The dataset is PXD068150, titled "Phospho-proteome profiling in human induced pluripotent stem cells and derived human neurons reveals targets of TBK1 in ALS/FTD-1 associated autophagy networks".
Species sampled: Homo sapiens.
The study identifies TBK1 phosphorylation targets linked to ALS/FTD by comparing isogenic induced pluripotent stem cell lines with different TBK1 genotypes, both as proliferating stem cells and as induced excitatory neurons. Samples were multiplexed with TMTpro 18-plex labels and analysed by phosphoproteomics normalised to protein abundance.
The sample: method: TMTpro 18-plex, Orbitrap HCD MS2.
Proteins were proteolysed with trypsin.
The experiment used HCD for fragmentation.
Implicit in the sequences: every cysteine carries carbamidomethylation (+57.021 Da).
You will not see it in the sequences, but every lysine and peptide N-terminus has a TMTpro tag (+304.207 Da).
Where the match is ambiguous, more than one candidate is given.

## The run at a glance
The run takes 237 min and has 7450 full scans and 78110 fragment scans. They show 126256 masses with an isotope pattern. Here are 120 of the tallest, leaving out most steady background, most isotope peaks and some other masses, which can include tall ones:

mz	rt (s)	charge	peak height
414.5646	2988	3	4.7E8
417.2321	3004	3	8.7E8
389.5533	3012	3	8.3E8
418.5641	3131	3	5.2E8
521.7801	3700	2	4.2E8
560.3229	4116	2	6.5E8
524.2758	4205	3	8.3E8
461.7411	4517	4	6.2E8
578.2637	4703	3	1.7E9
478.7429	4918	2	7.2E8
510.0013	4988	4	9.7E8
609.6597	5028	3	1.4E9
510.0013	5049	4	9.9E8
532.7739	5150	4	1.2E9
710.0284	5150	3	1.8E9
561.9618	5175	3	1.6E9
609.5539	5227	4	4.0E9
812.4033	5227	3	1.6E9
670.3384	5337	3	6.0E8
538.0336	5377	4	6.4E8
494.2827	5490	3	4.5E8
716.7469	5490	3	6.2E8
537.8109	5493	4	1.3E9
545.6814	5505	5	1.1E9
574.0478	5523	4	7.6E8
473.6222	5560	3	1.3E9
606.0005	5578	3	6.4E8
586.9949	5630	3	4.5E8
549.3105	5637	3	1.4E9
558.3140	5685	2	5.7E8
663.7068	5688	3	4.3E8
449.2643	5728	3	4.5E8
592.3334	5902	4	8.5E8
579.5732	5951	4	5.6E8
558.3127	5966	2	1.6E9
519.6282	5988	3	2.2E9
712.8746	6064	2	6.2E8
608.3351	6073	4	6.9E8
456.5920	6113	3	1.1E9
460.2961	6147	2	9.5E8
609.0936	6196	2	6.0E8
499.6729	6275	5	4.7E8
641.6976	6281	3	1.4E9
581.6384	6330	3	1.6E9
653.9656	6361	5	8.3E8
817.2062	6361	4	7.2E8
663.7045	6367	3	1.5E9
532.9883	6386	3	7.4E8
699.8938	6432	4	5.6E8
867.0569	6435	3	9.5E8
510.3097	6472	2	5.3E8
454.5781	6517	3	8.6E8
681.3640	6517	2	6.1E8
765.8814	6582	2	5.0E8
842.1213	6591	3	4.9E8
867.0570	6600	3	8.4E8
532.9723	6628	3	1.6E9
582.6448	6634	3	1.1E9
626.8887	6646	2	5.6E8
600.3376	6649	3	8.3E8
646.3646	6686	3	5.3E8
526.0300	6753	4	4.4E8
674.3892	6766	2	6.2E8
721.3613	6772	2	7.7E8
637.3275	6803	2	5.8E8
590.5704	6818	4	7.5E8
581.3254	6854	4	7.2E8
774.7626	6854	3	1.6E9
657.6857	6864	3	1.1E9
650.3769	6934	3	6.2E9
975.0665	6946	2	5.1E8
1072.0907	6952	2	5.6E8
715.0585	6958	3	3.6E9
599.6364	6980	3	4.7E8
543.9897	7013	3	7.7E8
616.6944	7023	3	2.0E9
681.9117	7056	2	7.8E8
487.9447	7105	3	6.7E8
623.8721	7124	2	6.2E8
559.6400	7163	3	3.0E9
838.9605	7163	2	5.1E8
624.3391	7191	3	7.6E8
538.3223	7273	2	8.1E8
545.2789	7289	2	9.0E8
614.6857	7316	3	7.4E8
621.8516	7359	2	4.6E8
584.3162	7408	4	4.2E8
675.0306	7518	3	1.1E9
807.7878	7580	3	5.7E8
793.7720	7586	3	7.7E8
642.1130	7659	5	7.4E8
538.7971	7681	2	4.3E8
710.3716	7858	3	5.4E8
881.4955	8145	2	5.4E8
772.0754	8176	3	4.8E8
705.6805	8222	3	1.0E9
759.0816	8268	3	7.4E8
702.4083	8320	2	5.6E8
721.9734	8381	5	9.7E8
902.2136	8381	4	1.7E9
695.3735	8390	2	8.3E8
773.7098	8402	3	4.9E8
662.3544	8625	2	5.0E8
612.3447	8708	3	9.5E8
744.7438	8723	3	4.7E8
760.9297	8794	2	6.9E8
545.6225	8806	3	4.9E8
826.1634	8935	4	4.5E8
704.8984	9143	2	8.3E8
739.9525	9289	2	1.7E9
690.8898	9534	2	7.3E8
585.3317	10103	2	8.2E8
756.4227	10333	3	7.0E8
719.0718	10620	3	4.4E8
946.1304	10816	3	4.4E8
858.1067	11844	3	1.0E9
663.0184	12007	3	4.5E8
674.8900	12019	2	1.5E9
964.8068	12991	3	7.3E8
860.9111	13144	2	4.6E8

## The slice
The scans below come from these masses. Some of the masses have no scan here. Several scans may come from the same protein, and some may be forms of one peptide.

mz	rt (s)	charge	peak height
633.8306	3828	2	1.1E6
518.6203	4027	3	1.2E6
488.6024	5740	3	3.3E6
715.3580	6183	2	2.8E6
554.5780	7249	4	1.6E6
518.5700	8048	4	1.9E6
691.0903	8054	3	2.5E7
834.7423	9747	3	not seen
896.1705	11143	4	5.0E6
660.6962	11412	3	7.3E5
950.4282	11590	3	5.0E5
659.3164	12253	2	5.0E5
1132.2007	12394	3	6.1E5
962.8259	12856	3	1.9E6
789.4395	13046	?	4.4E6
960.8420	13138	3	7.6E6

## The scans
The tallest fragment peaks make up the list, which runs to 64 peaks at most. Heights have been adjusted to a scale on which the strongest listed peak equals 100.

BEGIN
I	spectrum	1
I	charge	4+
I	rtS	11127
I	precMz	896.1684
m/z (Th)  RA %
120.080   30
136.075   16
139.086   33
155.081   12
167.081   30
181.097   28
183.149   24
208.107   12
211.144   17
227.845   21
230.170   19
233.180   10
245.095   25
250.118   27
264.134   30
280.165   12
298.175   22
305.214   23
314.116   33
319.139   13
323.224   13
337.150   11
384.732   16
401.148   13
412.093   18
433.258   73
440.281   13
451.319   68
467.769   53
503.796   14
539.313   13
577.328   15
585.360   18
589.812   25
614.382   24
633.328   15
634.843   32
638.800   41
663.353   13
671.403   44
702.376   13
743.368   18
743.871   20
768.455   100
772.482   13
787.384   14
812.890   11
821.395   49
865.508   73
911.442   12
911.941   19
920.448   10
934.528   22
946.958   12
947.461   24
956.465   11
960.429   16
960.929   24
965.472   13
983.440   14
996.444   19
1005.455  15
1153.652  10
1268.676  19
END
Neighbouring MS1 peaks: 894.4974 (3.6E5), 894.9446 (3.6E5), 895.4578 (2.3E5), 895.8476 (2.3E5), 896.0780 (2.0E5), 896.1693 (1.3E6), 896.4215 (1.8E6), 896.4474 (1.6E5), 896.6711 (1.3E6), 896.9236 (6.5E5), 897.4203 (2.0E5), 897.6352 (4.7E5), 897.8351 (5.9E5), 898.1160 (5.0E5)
Plausible peptides: unknown

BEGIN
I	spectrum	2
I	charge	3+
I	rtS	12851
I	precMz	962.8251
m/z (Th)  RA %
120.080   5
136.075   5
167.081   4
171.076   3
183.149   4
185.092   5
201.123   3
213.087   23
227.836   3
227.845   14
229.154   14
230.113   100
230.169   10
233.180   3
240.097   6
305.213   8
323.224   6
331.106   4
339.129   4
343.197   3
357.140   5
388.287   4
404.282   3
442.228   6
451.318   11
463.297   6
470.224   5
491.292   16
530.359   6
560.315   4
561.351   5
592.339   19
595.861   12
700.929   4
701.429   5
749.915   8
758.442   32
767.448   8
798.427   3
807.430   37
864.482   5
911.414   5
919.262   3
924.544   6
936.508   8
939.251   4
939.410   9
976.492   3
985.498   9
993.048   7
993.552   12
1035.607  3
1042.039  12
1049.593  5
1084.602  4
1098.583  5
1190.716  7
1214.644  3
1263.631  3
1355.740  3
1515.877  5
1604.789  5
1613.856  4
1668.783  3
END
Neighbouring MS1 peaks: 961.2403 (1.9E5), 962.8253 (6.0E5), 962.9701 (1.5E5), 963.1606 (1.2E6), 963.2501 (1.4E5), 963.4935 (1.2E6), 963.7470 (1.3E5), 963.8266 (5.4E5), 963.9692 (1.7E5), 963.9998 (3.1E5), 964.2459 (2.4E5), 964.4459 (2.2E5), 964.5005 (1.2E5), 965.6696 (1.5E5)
Plausible peptides: no confident match

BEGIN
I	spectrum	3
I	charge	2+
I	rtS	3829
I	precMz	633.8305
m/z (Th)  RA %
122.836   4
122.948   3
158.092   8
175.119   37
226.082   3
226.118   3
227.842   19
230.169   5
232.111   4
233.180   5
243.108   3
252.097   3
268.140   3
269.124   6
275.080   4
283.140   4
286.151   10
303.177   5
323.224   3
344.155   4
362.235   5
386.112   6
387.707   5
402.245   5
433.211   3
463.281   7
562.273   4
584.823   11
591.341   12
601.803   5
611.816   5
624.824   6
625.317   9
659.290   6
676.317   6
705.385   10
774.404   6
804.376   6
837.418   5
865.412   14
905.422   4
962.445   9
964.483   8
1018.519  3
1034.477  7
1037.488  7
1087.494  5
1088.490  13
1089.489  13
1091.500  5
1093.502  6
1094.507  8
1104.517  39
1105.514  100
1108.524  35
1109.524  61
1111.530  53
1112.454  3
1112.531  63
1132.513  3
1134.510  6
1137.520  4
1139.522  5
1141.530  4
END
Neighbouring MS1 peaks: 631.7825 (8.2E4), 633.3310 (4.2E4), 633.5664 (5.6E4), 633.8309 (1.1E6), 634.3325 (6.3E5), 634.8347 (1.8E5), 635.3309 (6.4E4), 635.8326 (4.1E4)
Plausible peptides:
1) GTQNCVQR: high, 99%
Protein: Neurogenic locus notch homolog protein 1 (NOTCH1, P46531)
Fragment annotation: 175.119 = y1 +R; 303.177 = y2 +Q; 402.245 = y3 +V; 562.273 = y4 +C; 676.317 = y5 +N; 804.376 = y6 +Q; 905.422 = y7 +T; 362.235 = b1 +G; 463.281 = b2 +T; 591.341 = b3 +Q; 705.385 = b4 +N; 865.412 = b5 +C; 964.483 = b6 +V; 158.092 = y1-NH3; 286.151 = y2-NH3; 659.290 = y5-NH3; 837.418 = a5; 624.824 = prec-H2O²⁺; 625.317 = prec-NH3²⁺; 344.155 = TQN internal

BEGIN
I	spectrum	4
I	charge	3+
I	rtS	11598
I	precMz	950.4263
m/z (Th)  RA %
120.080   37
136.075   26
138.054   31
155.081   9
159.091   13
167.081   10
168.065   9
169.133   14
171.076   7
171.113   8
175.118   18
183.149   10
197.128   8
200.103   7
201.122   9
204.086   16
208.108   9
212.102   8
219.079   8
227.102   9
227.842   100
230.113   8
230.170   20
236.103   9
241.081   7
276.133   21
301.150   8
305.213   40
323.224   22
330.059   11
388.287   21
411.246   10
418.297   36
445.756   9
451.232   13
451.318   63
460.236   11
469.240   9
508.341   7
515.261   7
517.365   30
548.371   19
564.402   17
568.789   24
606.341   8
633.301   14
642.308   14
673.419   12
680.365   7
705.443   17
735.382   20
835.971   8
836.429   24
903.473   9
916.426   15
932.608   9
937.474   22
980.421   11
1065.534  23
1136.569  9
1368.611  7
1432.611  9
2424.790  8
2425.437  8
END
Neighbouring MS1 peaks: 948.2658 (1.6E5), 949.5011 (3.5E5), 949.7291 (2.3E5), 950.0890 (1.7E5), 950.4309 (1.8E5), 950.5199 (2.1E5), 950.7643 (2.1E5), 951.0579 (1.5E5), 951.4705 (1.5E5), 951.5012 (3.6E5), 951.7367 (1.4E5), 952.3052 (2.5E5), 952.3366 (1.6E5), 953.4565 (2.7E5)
Plausible peptides: unassigned

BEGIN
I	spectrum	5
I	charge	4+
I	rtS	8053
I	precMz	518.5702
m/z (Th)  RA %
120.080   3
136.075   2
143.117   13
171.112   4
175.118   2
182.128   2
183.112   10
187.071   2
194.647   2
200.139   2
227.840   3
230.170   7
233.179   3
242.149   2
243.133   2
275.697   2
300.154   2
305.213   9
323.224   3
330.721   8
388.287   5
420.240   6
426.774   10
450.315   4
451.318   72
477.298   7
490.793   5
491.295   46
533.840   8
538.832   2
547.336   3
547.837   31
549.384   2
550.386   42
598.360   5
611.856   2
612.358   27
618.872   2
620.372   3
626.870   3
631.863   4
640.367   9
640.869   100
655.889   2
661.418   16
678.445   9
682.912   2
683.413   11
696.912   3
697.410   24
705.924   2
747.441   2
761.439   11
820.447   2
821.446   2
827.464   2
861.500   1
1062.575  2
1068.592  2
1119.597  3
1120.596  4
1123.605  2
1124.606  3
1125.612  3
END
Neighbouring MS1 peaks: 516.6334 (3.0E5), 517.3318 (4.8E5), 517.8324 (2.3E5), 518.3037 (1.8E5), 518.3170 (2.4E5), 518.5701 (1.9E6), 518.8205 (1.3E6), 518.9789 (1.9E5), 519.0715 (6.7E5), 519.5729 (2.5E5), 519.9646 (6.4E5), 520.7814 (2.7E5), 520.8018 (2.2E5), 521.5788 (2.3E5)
Plausible peptides:
1) DKELEGLQVK: high, 99%
Protein: Alpha-taxilin (TXLNA, P40222)
Fragment annotation: 451.318 = y1 +K; 550.386 = y2 +V; 275.697 = y2²⁺; 678.445 = y3 +Q; 420.240 = b1 +D; 426.774 = b2²⁺ +K; 491.295 = b3²⁺ +E; 547.837 = b4²⁺ +L; 612.358 = b5²⁺ +E; 640.869 = b6²⁺ +G; 697.410 = b7²⁺ +L; 761.439 = b8²⁺ +Q; 661.418 = y3-NH3; 538.832 = b4-H2O²⁺; 631.863 = b6-H2O²⁺; 143.117 = GL-CO internal; 171.112 = GL internal; 187.071 = EG internal; 242.149 = LQ internal; 243.133 = EL internal; 300.154 = LEG internal; 305.213 = cleaved tag

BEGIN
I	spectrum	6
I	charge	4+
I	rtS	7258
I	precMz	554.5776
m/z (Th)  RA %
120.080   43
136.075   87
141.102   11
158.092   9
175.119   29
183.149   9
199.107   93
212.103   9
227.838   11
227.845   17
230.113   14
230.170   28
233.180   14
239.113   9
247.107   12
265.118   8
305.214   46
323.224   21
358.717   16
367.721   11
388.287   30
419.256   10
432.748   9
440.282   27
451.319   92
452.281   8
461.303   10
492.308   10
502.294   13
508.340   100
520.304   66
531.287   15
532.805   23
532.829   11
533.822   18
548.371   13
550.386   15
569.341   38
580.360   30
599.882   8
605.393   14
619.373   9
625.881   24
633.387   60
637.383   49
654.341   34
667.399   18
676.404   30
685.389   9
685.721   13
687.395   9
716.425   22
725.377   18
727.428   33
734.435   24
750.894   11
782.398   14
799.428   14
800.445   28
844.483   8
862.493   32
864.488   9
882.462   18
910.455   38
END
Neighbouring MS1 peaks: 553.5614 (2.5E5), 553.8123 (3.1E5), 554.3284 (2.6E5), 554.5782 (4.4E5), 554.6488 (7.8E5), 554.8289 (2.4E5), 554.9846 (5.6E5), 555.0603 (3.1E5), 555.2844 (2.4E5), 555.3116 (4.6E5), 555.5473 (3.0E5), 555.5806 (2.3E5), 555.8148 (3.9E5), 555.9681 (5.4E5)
Plausible peptides:
1) AKEEAITHFEK: high, 99%
Protein: E3 ubiquitin-protein ligase TRIM36 (TRIM36, Q9NQ86)
Fragment annotation: 451.319 = y1 +K; 580.360 = y2 +E; 727.428 = y3 +F; 864.488 = y4 +H; 432.748 = y4²⁺; 533.822 = b4²⁺; 569.341 = b5²⁺ +A; 625.881 = b6²⁺ +I; 676.404 = b7²⁺ +T; 667.399 = b7-H2O²⁺; 120.080 = imm(F); 305.214 = cleaved tag
Probable co-eluting peptide: GGTLTQYEGK [z=3] - 419.256 = b2; 508.340 = y2; 520.304 = b3; 633.387 = b4; 637.383 = y3; 734.435 = b5; 800.445 = y4; 862.493 = b6

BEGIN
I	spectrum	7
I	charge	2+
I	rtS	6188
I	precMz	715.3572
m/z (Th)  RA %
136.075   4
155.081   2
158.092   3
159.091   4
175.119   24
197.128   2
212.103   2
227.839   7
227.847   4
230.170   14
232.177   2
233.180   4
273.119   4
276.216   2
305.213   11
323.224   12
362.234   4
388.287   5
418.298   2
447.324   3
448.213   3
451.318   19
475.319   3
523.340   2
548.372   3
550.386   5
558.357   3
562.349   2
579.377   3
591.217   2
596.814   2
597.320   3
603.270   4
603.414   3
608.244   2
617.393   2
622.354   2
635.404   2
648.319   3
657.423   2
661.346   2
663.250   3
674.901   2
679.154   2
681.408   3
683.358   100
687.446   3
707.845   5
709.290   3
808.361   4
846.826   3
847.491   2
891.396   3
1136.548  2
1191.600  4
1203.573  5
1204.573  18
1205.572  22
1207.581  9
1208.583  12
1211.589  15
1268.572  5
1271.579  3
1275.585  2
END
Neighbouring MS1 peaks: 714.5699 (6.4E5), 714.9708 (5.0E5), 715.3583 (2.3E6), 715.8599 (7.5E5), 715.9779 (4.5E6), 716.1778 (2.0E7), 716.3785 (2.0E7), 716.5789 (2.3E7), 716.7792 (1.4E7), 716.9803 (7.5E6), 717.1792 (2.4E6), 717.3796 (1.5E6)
Plausible peptides:
1) GLM[Oxidation]VTCGTDR: fairly high, 90%
Protein: WD repeat and FYVE domain-containing protein 1 (WDFY1, Q8IWB7)
Fragment annotation: 175.119 = y1 +R; 448.213 = y4 +GTD; 608.244 = y5 +C; 709.290 = y6 +T; 808.361 = y7 +V; 362.234 = b1 +G; 475.319 = b2 +L; 622.354 = b3 +M[Oxidation]; 158.092 = y1-NH3; 273.119 = y2-NH3; 591.217 = y5-NH3; 891.396 = y8-CH4SO; 558.357 = b3-CH4SO; 657.423 = b4-CH4SO; 1191.600 = b9-CH4SO; 447.324 = a2; 683.358 = prec-CH4SO²⁺; 305.213 = cleaved tag

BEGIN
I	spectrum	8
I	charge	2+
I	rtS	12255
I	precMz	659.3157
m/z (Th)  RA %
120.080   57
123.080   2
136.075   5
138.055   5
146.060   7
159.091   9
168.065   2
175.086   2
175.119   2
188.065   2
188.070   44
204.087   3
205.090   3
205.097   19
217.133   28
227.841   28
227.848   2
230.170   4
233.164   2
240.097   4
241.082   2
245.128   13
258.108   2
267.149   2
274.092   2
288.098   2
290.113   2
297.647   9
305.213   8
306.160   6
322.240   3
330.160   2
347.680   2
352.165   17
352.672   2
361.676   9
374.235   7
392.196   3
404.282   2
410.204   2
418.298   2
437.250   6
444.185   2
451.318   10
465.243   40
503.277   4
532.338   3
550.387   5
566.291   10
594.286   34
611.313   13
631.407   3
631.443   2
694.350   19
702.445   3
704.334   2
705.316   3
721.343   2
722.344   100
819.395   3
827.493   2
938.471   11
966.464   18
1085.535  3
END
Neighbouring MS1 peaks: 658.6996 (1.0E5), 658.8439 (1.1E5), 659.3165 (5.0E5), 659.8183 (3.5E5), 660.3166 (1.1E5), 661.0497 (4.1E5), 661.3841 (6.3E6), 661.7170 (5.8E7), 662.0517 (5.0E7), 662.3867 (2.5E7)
Plausible peptides:
1) CEQPFFW: high, 99%
Protein: WD repeat and FYVE domain-containing protein 1 (WDFY1, Q8IWB7)
Fragment annotation: 205.097 = y1 +W; 352.165 = y2 +F; 465.243 = b1 +C; 594.286 = b2 +E; 722.344 = b3 +Q; 819.395 = b4 +P; 966.464 = b5 +F; 704.334 = b3-H2O; 705.316 = b3-NH3; 437.250 = a1; 566.291 = a2; 694.350 = a3; 938.471 = a5; 217.133 = PF-CO internal; 240.097 = EQ-H2O internal; 245.128 = PF internal; 258.108 = EQ internal; 392.196 = PFF internal; 120.080 = imm(F); 159.091 = imm(W); 305.213 = cleaved tag

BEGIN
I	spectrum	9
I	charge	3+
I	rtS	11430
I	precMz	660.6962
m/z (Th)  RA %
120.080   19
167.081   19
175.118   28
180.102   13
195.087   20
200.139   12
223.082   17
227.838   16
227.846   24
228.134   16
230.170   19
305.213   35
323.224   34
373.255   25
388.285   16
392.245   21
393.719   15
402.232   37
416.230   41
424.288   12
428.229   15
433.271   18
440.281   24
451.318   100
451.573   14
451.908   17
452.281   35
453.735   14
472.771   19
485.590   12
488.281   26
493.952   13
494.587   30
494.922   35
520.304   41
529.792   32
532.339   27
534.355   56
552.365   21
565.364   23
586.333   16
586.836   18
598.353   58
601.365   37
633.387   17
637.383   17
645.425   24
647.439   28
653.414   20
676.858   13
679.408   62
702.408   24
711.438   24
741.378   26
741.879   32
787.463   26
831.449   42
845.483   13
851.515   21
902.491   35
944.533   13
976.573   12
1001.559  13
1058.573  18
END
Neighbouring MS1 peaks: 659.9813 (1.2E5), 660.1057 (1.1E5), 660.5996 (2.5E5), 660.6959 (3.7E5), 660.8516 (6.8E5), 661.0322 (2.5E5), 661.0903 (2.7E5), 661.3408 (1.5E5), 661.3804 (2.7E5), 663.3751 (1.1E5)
Plausible peptides:
1) SQIS[Phospho]ELNLLM[Oxidation]K: high, 99%
Protein: E3 ubiquitin-protein ligase TRIM36 (TRIM36, Q9NQ86)
Fragment annotation: 451.318 = y1 +K; 598.353 = y2 +M[Oxidation]; 711.438 = y3 +L; 392.245 = b1 +S; 520.304 = b2 +Q; 633.387 = b3 +I; 534.355 = y2-CH4SO; 647.439 = y3-CH4SO; 702.408 = b4-H3PO4; 831.449 = b5-H3PO4; 944.533 = b6-H3PO4; 1058.573 = b7-H3PO4; 305.213 = cleaved tag

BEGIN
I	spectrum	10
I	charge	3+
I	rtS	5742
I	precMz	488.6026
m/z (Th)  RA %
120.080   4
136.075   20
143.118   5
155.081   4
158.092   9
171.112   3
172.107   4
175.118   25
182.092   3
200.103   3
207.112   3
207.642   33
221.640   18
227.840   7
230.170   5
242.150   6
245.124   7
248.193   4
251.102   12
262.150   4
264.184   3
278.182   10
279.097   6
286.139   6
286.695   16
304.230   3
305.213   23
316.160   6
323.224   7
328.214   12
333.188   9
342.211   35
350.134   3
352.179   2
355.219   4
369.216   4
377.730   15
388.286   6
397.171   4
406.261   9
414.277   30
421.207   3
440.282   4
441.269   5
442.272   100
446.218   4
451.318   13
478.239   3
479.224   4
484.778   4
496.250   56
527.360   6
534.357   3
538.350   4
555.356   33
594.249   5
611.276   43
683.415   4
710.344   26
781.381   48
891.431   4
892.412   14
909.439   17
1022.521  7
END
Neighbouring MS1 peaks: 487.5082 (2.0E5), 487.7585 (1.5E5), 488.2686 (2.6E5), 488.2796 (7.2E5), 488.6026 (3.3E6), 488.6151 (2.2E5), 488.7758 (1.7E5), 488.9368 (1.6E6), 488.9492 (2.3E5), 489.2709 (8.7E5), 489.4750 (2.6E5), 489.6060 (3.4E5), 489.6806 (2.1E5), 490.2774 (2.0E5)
Plausible peptides:
1) HLQAVDYASR: high, 99%
Protein: Synaptic vesicle glycoprotein 2A (SV2A, Q7L0J3)
Fragment annotation: 175.118 = y1 +R; 262.150 = y2 +S; 333.188 = y3 +A; 496.250 = y4 +Y; 611.276 = y5 +D; 710.344 = y6 +V; 781.381 = y7 +A; 909.439 = y8 +Q; 1022.521 = y9 +L; 442.272 = b1 +H; 221.640 = b1²⁺; 555.356 = b2 +L; 278.182 = b2²⁺; 683.415 = b3 +Q; 342.211 = b3²⁺; 377.730 = b4²⁺ +A; 484.778 = b6²⁺ +VD; 158.092 = y1-NH3; 245.124 = y2-NH3; 316.160 = y3-NH3; 478.239 = y4-H2O; 479.224 = y4-NH3; 594.249 = y5-NH3; 891.431 = y8-H2O; 892.412 = y8-NH3; 446.218 = y8-H2O²⁺; 369.216 = b4-NH3²⁺; 414.277 = a1; 527.360 = a2; 143.118 = AV-CO internal; 171.112 = AV internal; 172.107 = QA-CO internal; 200.103 = QA internal; 242.150 = LQ internal; 251.102 = DY-CO internal; 279.097 = DY internal; 286.139 = AVD internal; 350.134 = DYA internal; 136.075 = imm(Y); 305.213 = cleaved tag

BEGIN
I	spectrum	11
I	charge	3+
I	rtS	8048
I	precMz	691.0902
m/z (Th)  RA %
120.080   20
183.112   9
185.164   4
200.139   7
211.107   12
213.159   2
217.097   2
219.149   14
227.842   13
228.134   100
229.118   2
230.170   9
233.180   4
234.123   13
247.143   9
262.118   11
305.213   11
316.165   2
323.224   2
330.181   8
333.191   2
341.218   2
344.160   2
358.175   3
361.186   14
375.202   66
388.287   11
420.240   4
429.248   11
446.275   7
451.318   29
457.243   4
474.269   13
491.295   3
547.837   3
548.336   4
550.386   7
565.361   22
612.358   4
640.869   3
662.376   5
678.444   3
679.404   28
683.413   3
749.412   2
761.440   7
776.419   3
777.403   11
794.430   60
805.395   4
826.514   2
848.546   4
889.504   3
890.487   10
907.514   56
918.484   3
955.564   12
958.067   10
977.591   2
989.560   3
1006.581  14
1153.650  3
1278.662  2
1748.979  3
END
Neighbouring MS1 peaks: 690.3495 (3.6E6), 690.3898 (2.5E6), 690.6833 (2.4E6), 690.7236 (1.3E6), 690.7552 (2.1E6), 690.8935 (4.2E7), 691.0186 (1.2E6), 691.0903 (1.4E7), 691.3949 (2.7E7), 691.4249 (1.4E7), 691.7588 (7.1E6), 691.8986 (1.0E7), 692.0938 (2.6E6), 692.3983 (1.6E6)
The same neutral mass as scan 5, in a different charge state and at about the same time. Recurring here: that scan's b3²⁺, b4²⁺, b5²⁺, b6²⁺, b8²⁺, y1, y2 and y3.
Plausible peptides:
1) DKELEGLQVK: fairly high, 90%
Protein: Alpha-taxilin (TXLNA, P40222)
Fragment annotation: 451.318 = y1 +K; 550.386 = y2 +V; 678.444 = y3 +Q; 848.546 = y5 +GL; 977.591 = y6 +E; 826.514 = y9²⁺ +KEL; 420.240 = b1 +D; 491.295 = b3²⁺ +KE; 547.837 = b4²⁺ +L; 612.358 = b5²⁺ +E; 640.869 = b6²⁺ +G; 761.440 = b8²⁺ +LQ; 305.213 = cleaved tag; 548.336 = b4²⁺ isotope

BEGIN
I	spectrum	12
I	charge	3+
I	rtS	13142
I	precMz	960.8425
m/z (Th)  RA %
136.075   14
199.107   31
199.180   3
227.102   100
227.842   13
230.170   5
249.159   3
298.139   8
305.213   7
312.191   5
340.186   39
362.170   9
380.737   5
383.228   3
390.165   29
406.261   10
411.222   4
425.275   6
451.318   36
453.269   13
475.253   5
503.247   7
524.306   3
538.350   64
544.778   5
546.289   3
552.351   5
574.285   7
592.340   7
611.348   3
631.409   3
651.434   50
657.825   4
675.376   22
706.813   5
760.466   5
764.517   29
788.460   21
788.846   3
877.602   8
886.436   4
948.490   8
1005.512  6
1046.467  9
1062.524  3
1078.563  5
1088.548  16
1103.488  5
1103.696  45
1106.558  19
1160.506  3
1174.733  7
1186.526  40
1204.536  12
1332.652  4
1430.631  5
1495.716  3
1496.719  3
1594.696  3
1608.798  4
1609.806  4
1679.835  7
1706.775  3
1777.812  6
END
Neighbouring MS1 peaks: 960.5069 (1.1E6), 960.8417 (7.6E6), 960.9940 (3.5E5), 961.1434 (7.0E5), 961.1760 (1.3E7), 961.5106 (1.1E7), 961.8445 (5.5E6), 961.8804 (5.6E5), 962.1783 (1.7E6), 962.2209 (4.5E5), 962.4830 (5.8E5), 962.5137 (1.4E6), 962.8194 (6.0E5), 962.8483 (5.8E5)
Plausible peptides:
1) TWT[Phospho]LCGTPEYLAPEIILSK: high, 99%
Protein: cAMP-dependent protein kinase catalytic subunit alpha (PRKACA, P17612) (or a close relative)
Fragment annotation: 451.318 = y1 +K; 538.350 = y2 +S; 651.434 = y3 +L; 764.517 = y4 +I; 877.602 = y5 +I; 1103.696 = y7 +PE; 552.351 = y7²⁺; 1174.733 = y8 +A; 406.261 = b1 +T; 592.340 = b2 +W; 886.436 = b4 +T[Phospho]L; 1046.467 = b5 +C; 1103.488 = b6 +G; 1204.536 = b7 +T; 1430.631 = b9 +PE; 1706.775 = b11 +YL; 1777.812 = b12 +A; 675.376 = b3-H3PO4; 788.460 = b4-H3PO4; 948.490 = b5-H3PO4; 1005.512 = b6-H3PO4; 1106.558 = b7-H3PO4; 1186.526 = b7-H2O; 1332.652 = b9-H3PO4; 1495.716 = b10-H3PO4; 1608.798 = b11-H3PO4; 1679.835 = b12-H3PO4; 199.107 = TP internal; 227.102 = PE internal; 298.139 = APE internal; 340.186 = PEI internal; 390.165 = PEY internal; 411.222 = LAPE internal; 453.269 = PEII internal; 503.247 = PEYL internal; 574.285 = PEYLA internal; 136.075 = imm(Y); 305.213 = cleaved tag; 1496.719 = b10-H3PO4 isotope; 1609.806 = b11-H3PO4 isotope

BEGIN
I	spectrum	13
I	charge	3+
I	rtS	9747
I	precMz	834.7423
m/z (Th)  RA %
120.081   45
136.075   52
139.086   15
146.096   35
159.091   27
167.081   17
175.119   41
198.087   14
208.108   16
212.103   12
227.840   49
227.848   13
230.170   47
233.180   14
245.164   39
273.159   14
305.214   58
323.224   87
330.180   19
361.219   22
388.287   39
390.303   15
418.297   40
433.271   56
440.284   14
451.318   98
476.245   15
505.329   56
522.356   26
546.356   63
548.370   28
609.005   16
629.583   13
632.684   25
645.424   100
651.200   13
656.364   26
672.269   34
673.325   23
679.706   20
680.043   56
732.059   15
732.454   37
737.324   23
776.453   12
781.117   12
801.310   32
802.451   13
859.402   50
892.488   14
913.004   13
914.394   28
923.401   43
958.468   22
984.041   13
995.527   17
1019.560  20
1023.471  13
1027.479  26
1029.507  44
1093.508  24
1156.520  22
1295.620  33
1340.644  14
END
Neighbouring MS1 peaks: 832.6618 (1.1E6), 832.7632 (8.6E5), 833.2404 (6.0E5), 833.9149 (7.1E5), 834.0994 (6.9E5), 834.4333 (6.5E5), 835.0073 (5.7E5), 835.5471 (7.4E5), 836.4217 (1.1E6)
Plausible peptides:
1) QLVSCSSDGGIAVWNM[Oxidation]DVSR picked at isotope +1: high, 98%
Protein: WD repeat and FYVE domain-containing protein 1 (WDFY1, Q8IWB7)
Fragment annotation: 175.119 = y1 +R; 361.219 = y3 +VS; 476.245 = y4 +D; 737.324 = y6 +NM[Oxidation]; 923.401 = y7 +W; 1093.508 = y9 +AV; 433.271 = b1 +Q; 546.356 = b2 +L; 645.424 = b3 +V; 732.454 = b4 +S; 892.488 = b5 +C; 1295.620 = b10; 673.325 = y6-CH4SO; 859.402 = y7-CH4SO; 958.468 = y8-CH4SO; 1029.507 = y9-CH4SO; 159.091 = imm(W); 305.214 = cleaved tag

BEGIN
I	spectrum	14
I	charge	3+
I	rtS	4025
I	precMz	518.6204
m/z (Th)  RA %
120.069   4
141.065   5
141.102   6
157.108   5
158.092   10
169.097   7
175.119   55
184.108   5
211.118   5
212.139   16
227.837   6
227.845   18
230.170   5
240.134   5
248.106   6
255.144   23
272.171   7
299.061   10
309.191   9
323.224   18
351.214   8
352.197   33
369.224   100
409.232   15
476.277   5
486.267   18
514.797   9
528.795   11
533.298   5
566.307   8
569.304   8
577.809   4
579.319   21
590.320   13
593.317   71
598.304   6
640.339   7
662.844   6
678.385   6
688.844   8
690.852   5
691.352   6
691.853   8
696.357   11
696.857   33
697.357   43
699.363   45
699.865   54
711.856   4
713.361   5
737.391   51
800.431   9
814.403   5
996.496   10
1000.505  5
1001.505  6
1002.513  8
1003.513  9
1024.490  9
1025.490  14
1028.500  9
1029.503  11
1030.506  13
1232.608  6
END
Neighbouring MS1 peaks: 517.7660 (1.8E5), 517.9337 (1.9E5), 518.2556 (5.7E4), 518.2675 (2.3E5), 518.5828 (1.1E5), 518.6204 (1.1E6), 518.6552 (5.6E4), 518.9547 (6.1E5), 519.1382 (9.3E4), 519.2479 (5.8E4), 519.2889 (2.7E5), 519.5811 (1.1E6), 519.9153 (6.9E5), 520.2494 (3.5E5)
Plausible peptides:
1) GGGGGARPAAEPPR: high, 99%
Protein: DENN domain-containing protein 11 (DENND11, A4D1U4)
Fragment annotation: 175.119 = y1 +R; 272.171 = y2 +P; 369.224 = y3 +P; 569.304 = y5 +AE; 640.339 = y6 +A; 737.391 = y7 +P; 476.277 = b3 +GGG; 533.298 = b4 +G; 590.320 = b5 +G; 409.232 = b7²⁺ +AR; 528.795 = b10²⁺ +PAA; 593.317 = b11²⁺ +E; 157.108 = y1-H2O; 158.092 = y1-NH3; 255.144 = y2-NH3; 351.214 = y3-H2O; 352.197 = y3-NH3; 800.431 = b7-NH3; 141.102 = PA-CO internal; 169.097 = PA internal; 240.134 = PAA internal

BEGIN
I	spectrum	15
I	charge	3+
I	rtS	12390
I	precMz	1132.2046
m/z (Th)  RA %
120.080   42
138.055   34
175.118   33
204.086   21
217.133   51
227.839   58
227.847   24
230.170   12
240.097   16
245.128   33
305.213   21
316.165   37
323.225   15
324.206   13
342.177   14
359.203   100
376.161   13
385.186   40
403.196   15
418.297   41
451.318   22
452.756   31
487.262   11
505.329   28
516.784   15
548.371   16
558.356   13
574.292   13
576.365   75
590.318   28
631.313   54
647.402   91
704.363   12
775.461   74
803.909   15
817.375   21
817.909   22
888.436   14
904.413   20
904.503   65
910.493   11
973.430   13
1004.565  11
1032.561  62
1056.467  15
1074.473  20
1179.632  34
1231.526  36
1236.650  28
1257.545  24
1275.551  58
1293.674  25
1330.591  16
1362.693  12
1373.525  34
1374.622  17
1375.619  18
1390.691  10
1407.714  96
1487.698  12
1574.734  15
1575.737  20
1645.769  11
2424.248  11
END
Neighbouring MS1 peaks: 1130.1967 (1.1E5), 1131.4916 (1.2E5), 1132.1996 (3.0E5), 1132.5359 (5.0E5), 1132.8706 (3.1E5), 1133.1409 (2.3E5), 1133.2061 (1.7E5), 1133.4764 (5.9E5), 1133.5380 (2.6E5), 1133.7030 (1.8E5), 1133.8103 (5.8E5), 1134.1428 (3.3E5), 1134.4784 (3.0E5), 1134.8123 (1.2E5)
Plausible peptides:
1) LSAAQEQFGGNPFASLVSNTS[Phospho]SGEGSQPSR: fairly high, 85%
2) LSAAQEQFGGNPFASLVSNTSS[Phospho]GEGSQPSR: very low, 10%
Protein: Ubiquilin-1 (UBQLN1, Q9UMX0)
Fragment annotation (first sequence): 175.118 = y1 +R; 359.203 = y3 +PS; 487.262 = y4 +Q; 574.292 = y5 +S; 631.313 = y6 +G; 817.375 = y8 +GE; 904.413 = y9 +S; 1373.525 = y13; 418.297 = b1 +L; 505.329 = b2 +S; 576.365 = b3 +A; 647.402 = b4 +A; 775.461 = b5 +Q; 904.503 = b6 +E; 1032.561 = b7 +Q; 1179.632 = b8 +F; 1236.650 = b9 +G; 1293.674 = b10 +G; 1407.714 = b11 +N; 342.177 = y3-NH3; 973.430 = y10-H3PO4; 1074.473 = y11-H3PO4; 1275.551 = y13-H3PO4; 1487.698 = y15-H3PO4; 1574.734 = y16-H3PO4; 1645.769 = y17-H3PO4; 558.356 = b3-H2O; 1390.691 = b11-NH3; 548.371 = a3; 1004.565 = a7; 217.133 = PF-CO internal; 245.128 = PF internal; 316.165 = PFA internal; 376.161 = FGGN internal; 403.196 = PFAS internal; 120.080 = imm(F); 305.213 = cleaved tag; 1575.737 = y16-H3PO4 isotope

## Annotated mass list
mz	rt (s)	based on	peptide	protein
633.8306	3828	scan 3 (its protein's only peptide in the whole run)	GTQNCVQR	NOTCH1 (rests on one peptide)
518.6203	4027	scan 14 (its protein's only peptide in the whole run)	GGGGGARPAAEPPR	DENND11 (rests on one peptide)
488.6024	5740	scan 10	HLQAVDYASR	SV2A
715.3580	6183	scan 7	GLM[Oxidation]VTCGTDR	WDFY1
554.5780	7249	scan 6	AKEEAITHFEK	TRIM36
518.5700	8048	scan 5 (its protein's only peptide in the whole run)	DKELEGLQVK	TXLNA (rests on one peptide)
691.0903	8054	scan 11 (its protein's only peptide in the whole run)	DKELEGLQVK	TXLNA (rests on one peptide)
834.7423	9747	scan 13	QLVSCSSDGGIAVWNM[Oxidation]DVSR picked at isotope +1	WDFY1
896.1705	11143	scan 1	unknown	-
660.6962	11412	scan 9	SQIS[Phospho]ELNLLM[Oxidation]K	TRIM36
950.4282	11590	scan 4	unknown	-
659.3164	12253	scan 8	CEQPFFW	WDFY1
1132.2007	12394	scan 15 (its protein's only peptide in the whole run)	LSAAQEQFGGNPFASLVSNTS[Phospho]SGEGSQPSR (site uncertain)	UBQLN1 (rests on one peptide)
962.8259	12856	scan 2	unknown	-
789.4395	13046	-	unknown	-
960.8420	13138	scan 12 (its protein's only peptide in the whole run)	TWT[Phospho]LCGTPEYLAPEIILSK	PRKACA (or a close relative) (rests on one peptide)

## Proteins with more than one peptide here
- Scans 6 and 9: 2 peptides of E3 ubiquitin-protein ligase TRIM36 (TRIM36, Q9NQ86). These scans cover residues 276-286 and 295-305 of its 728 residues.
- Scans 7, 8 and 13: 3 peptides of WD repeat and FYVE domain-containing protein 1 (WDFY1, Q8IWB7). These scans cover residues 256-275, 290-296 and 379-388 of its 410 residues.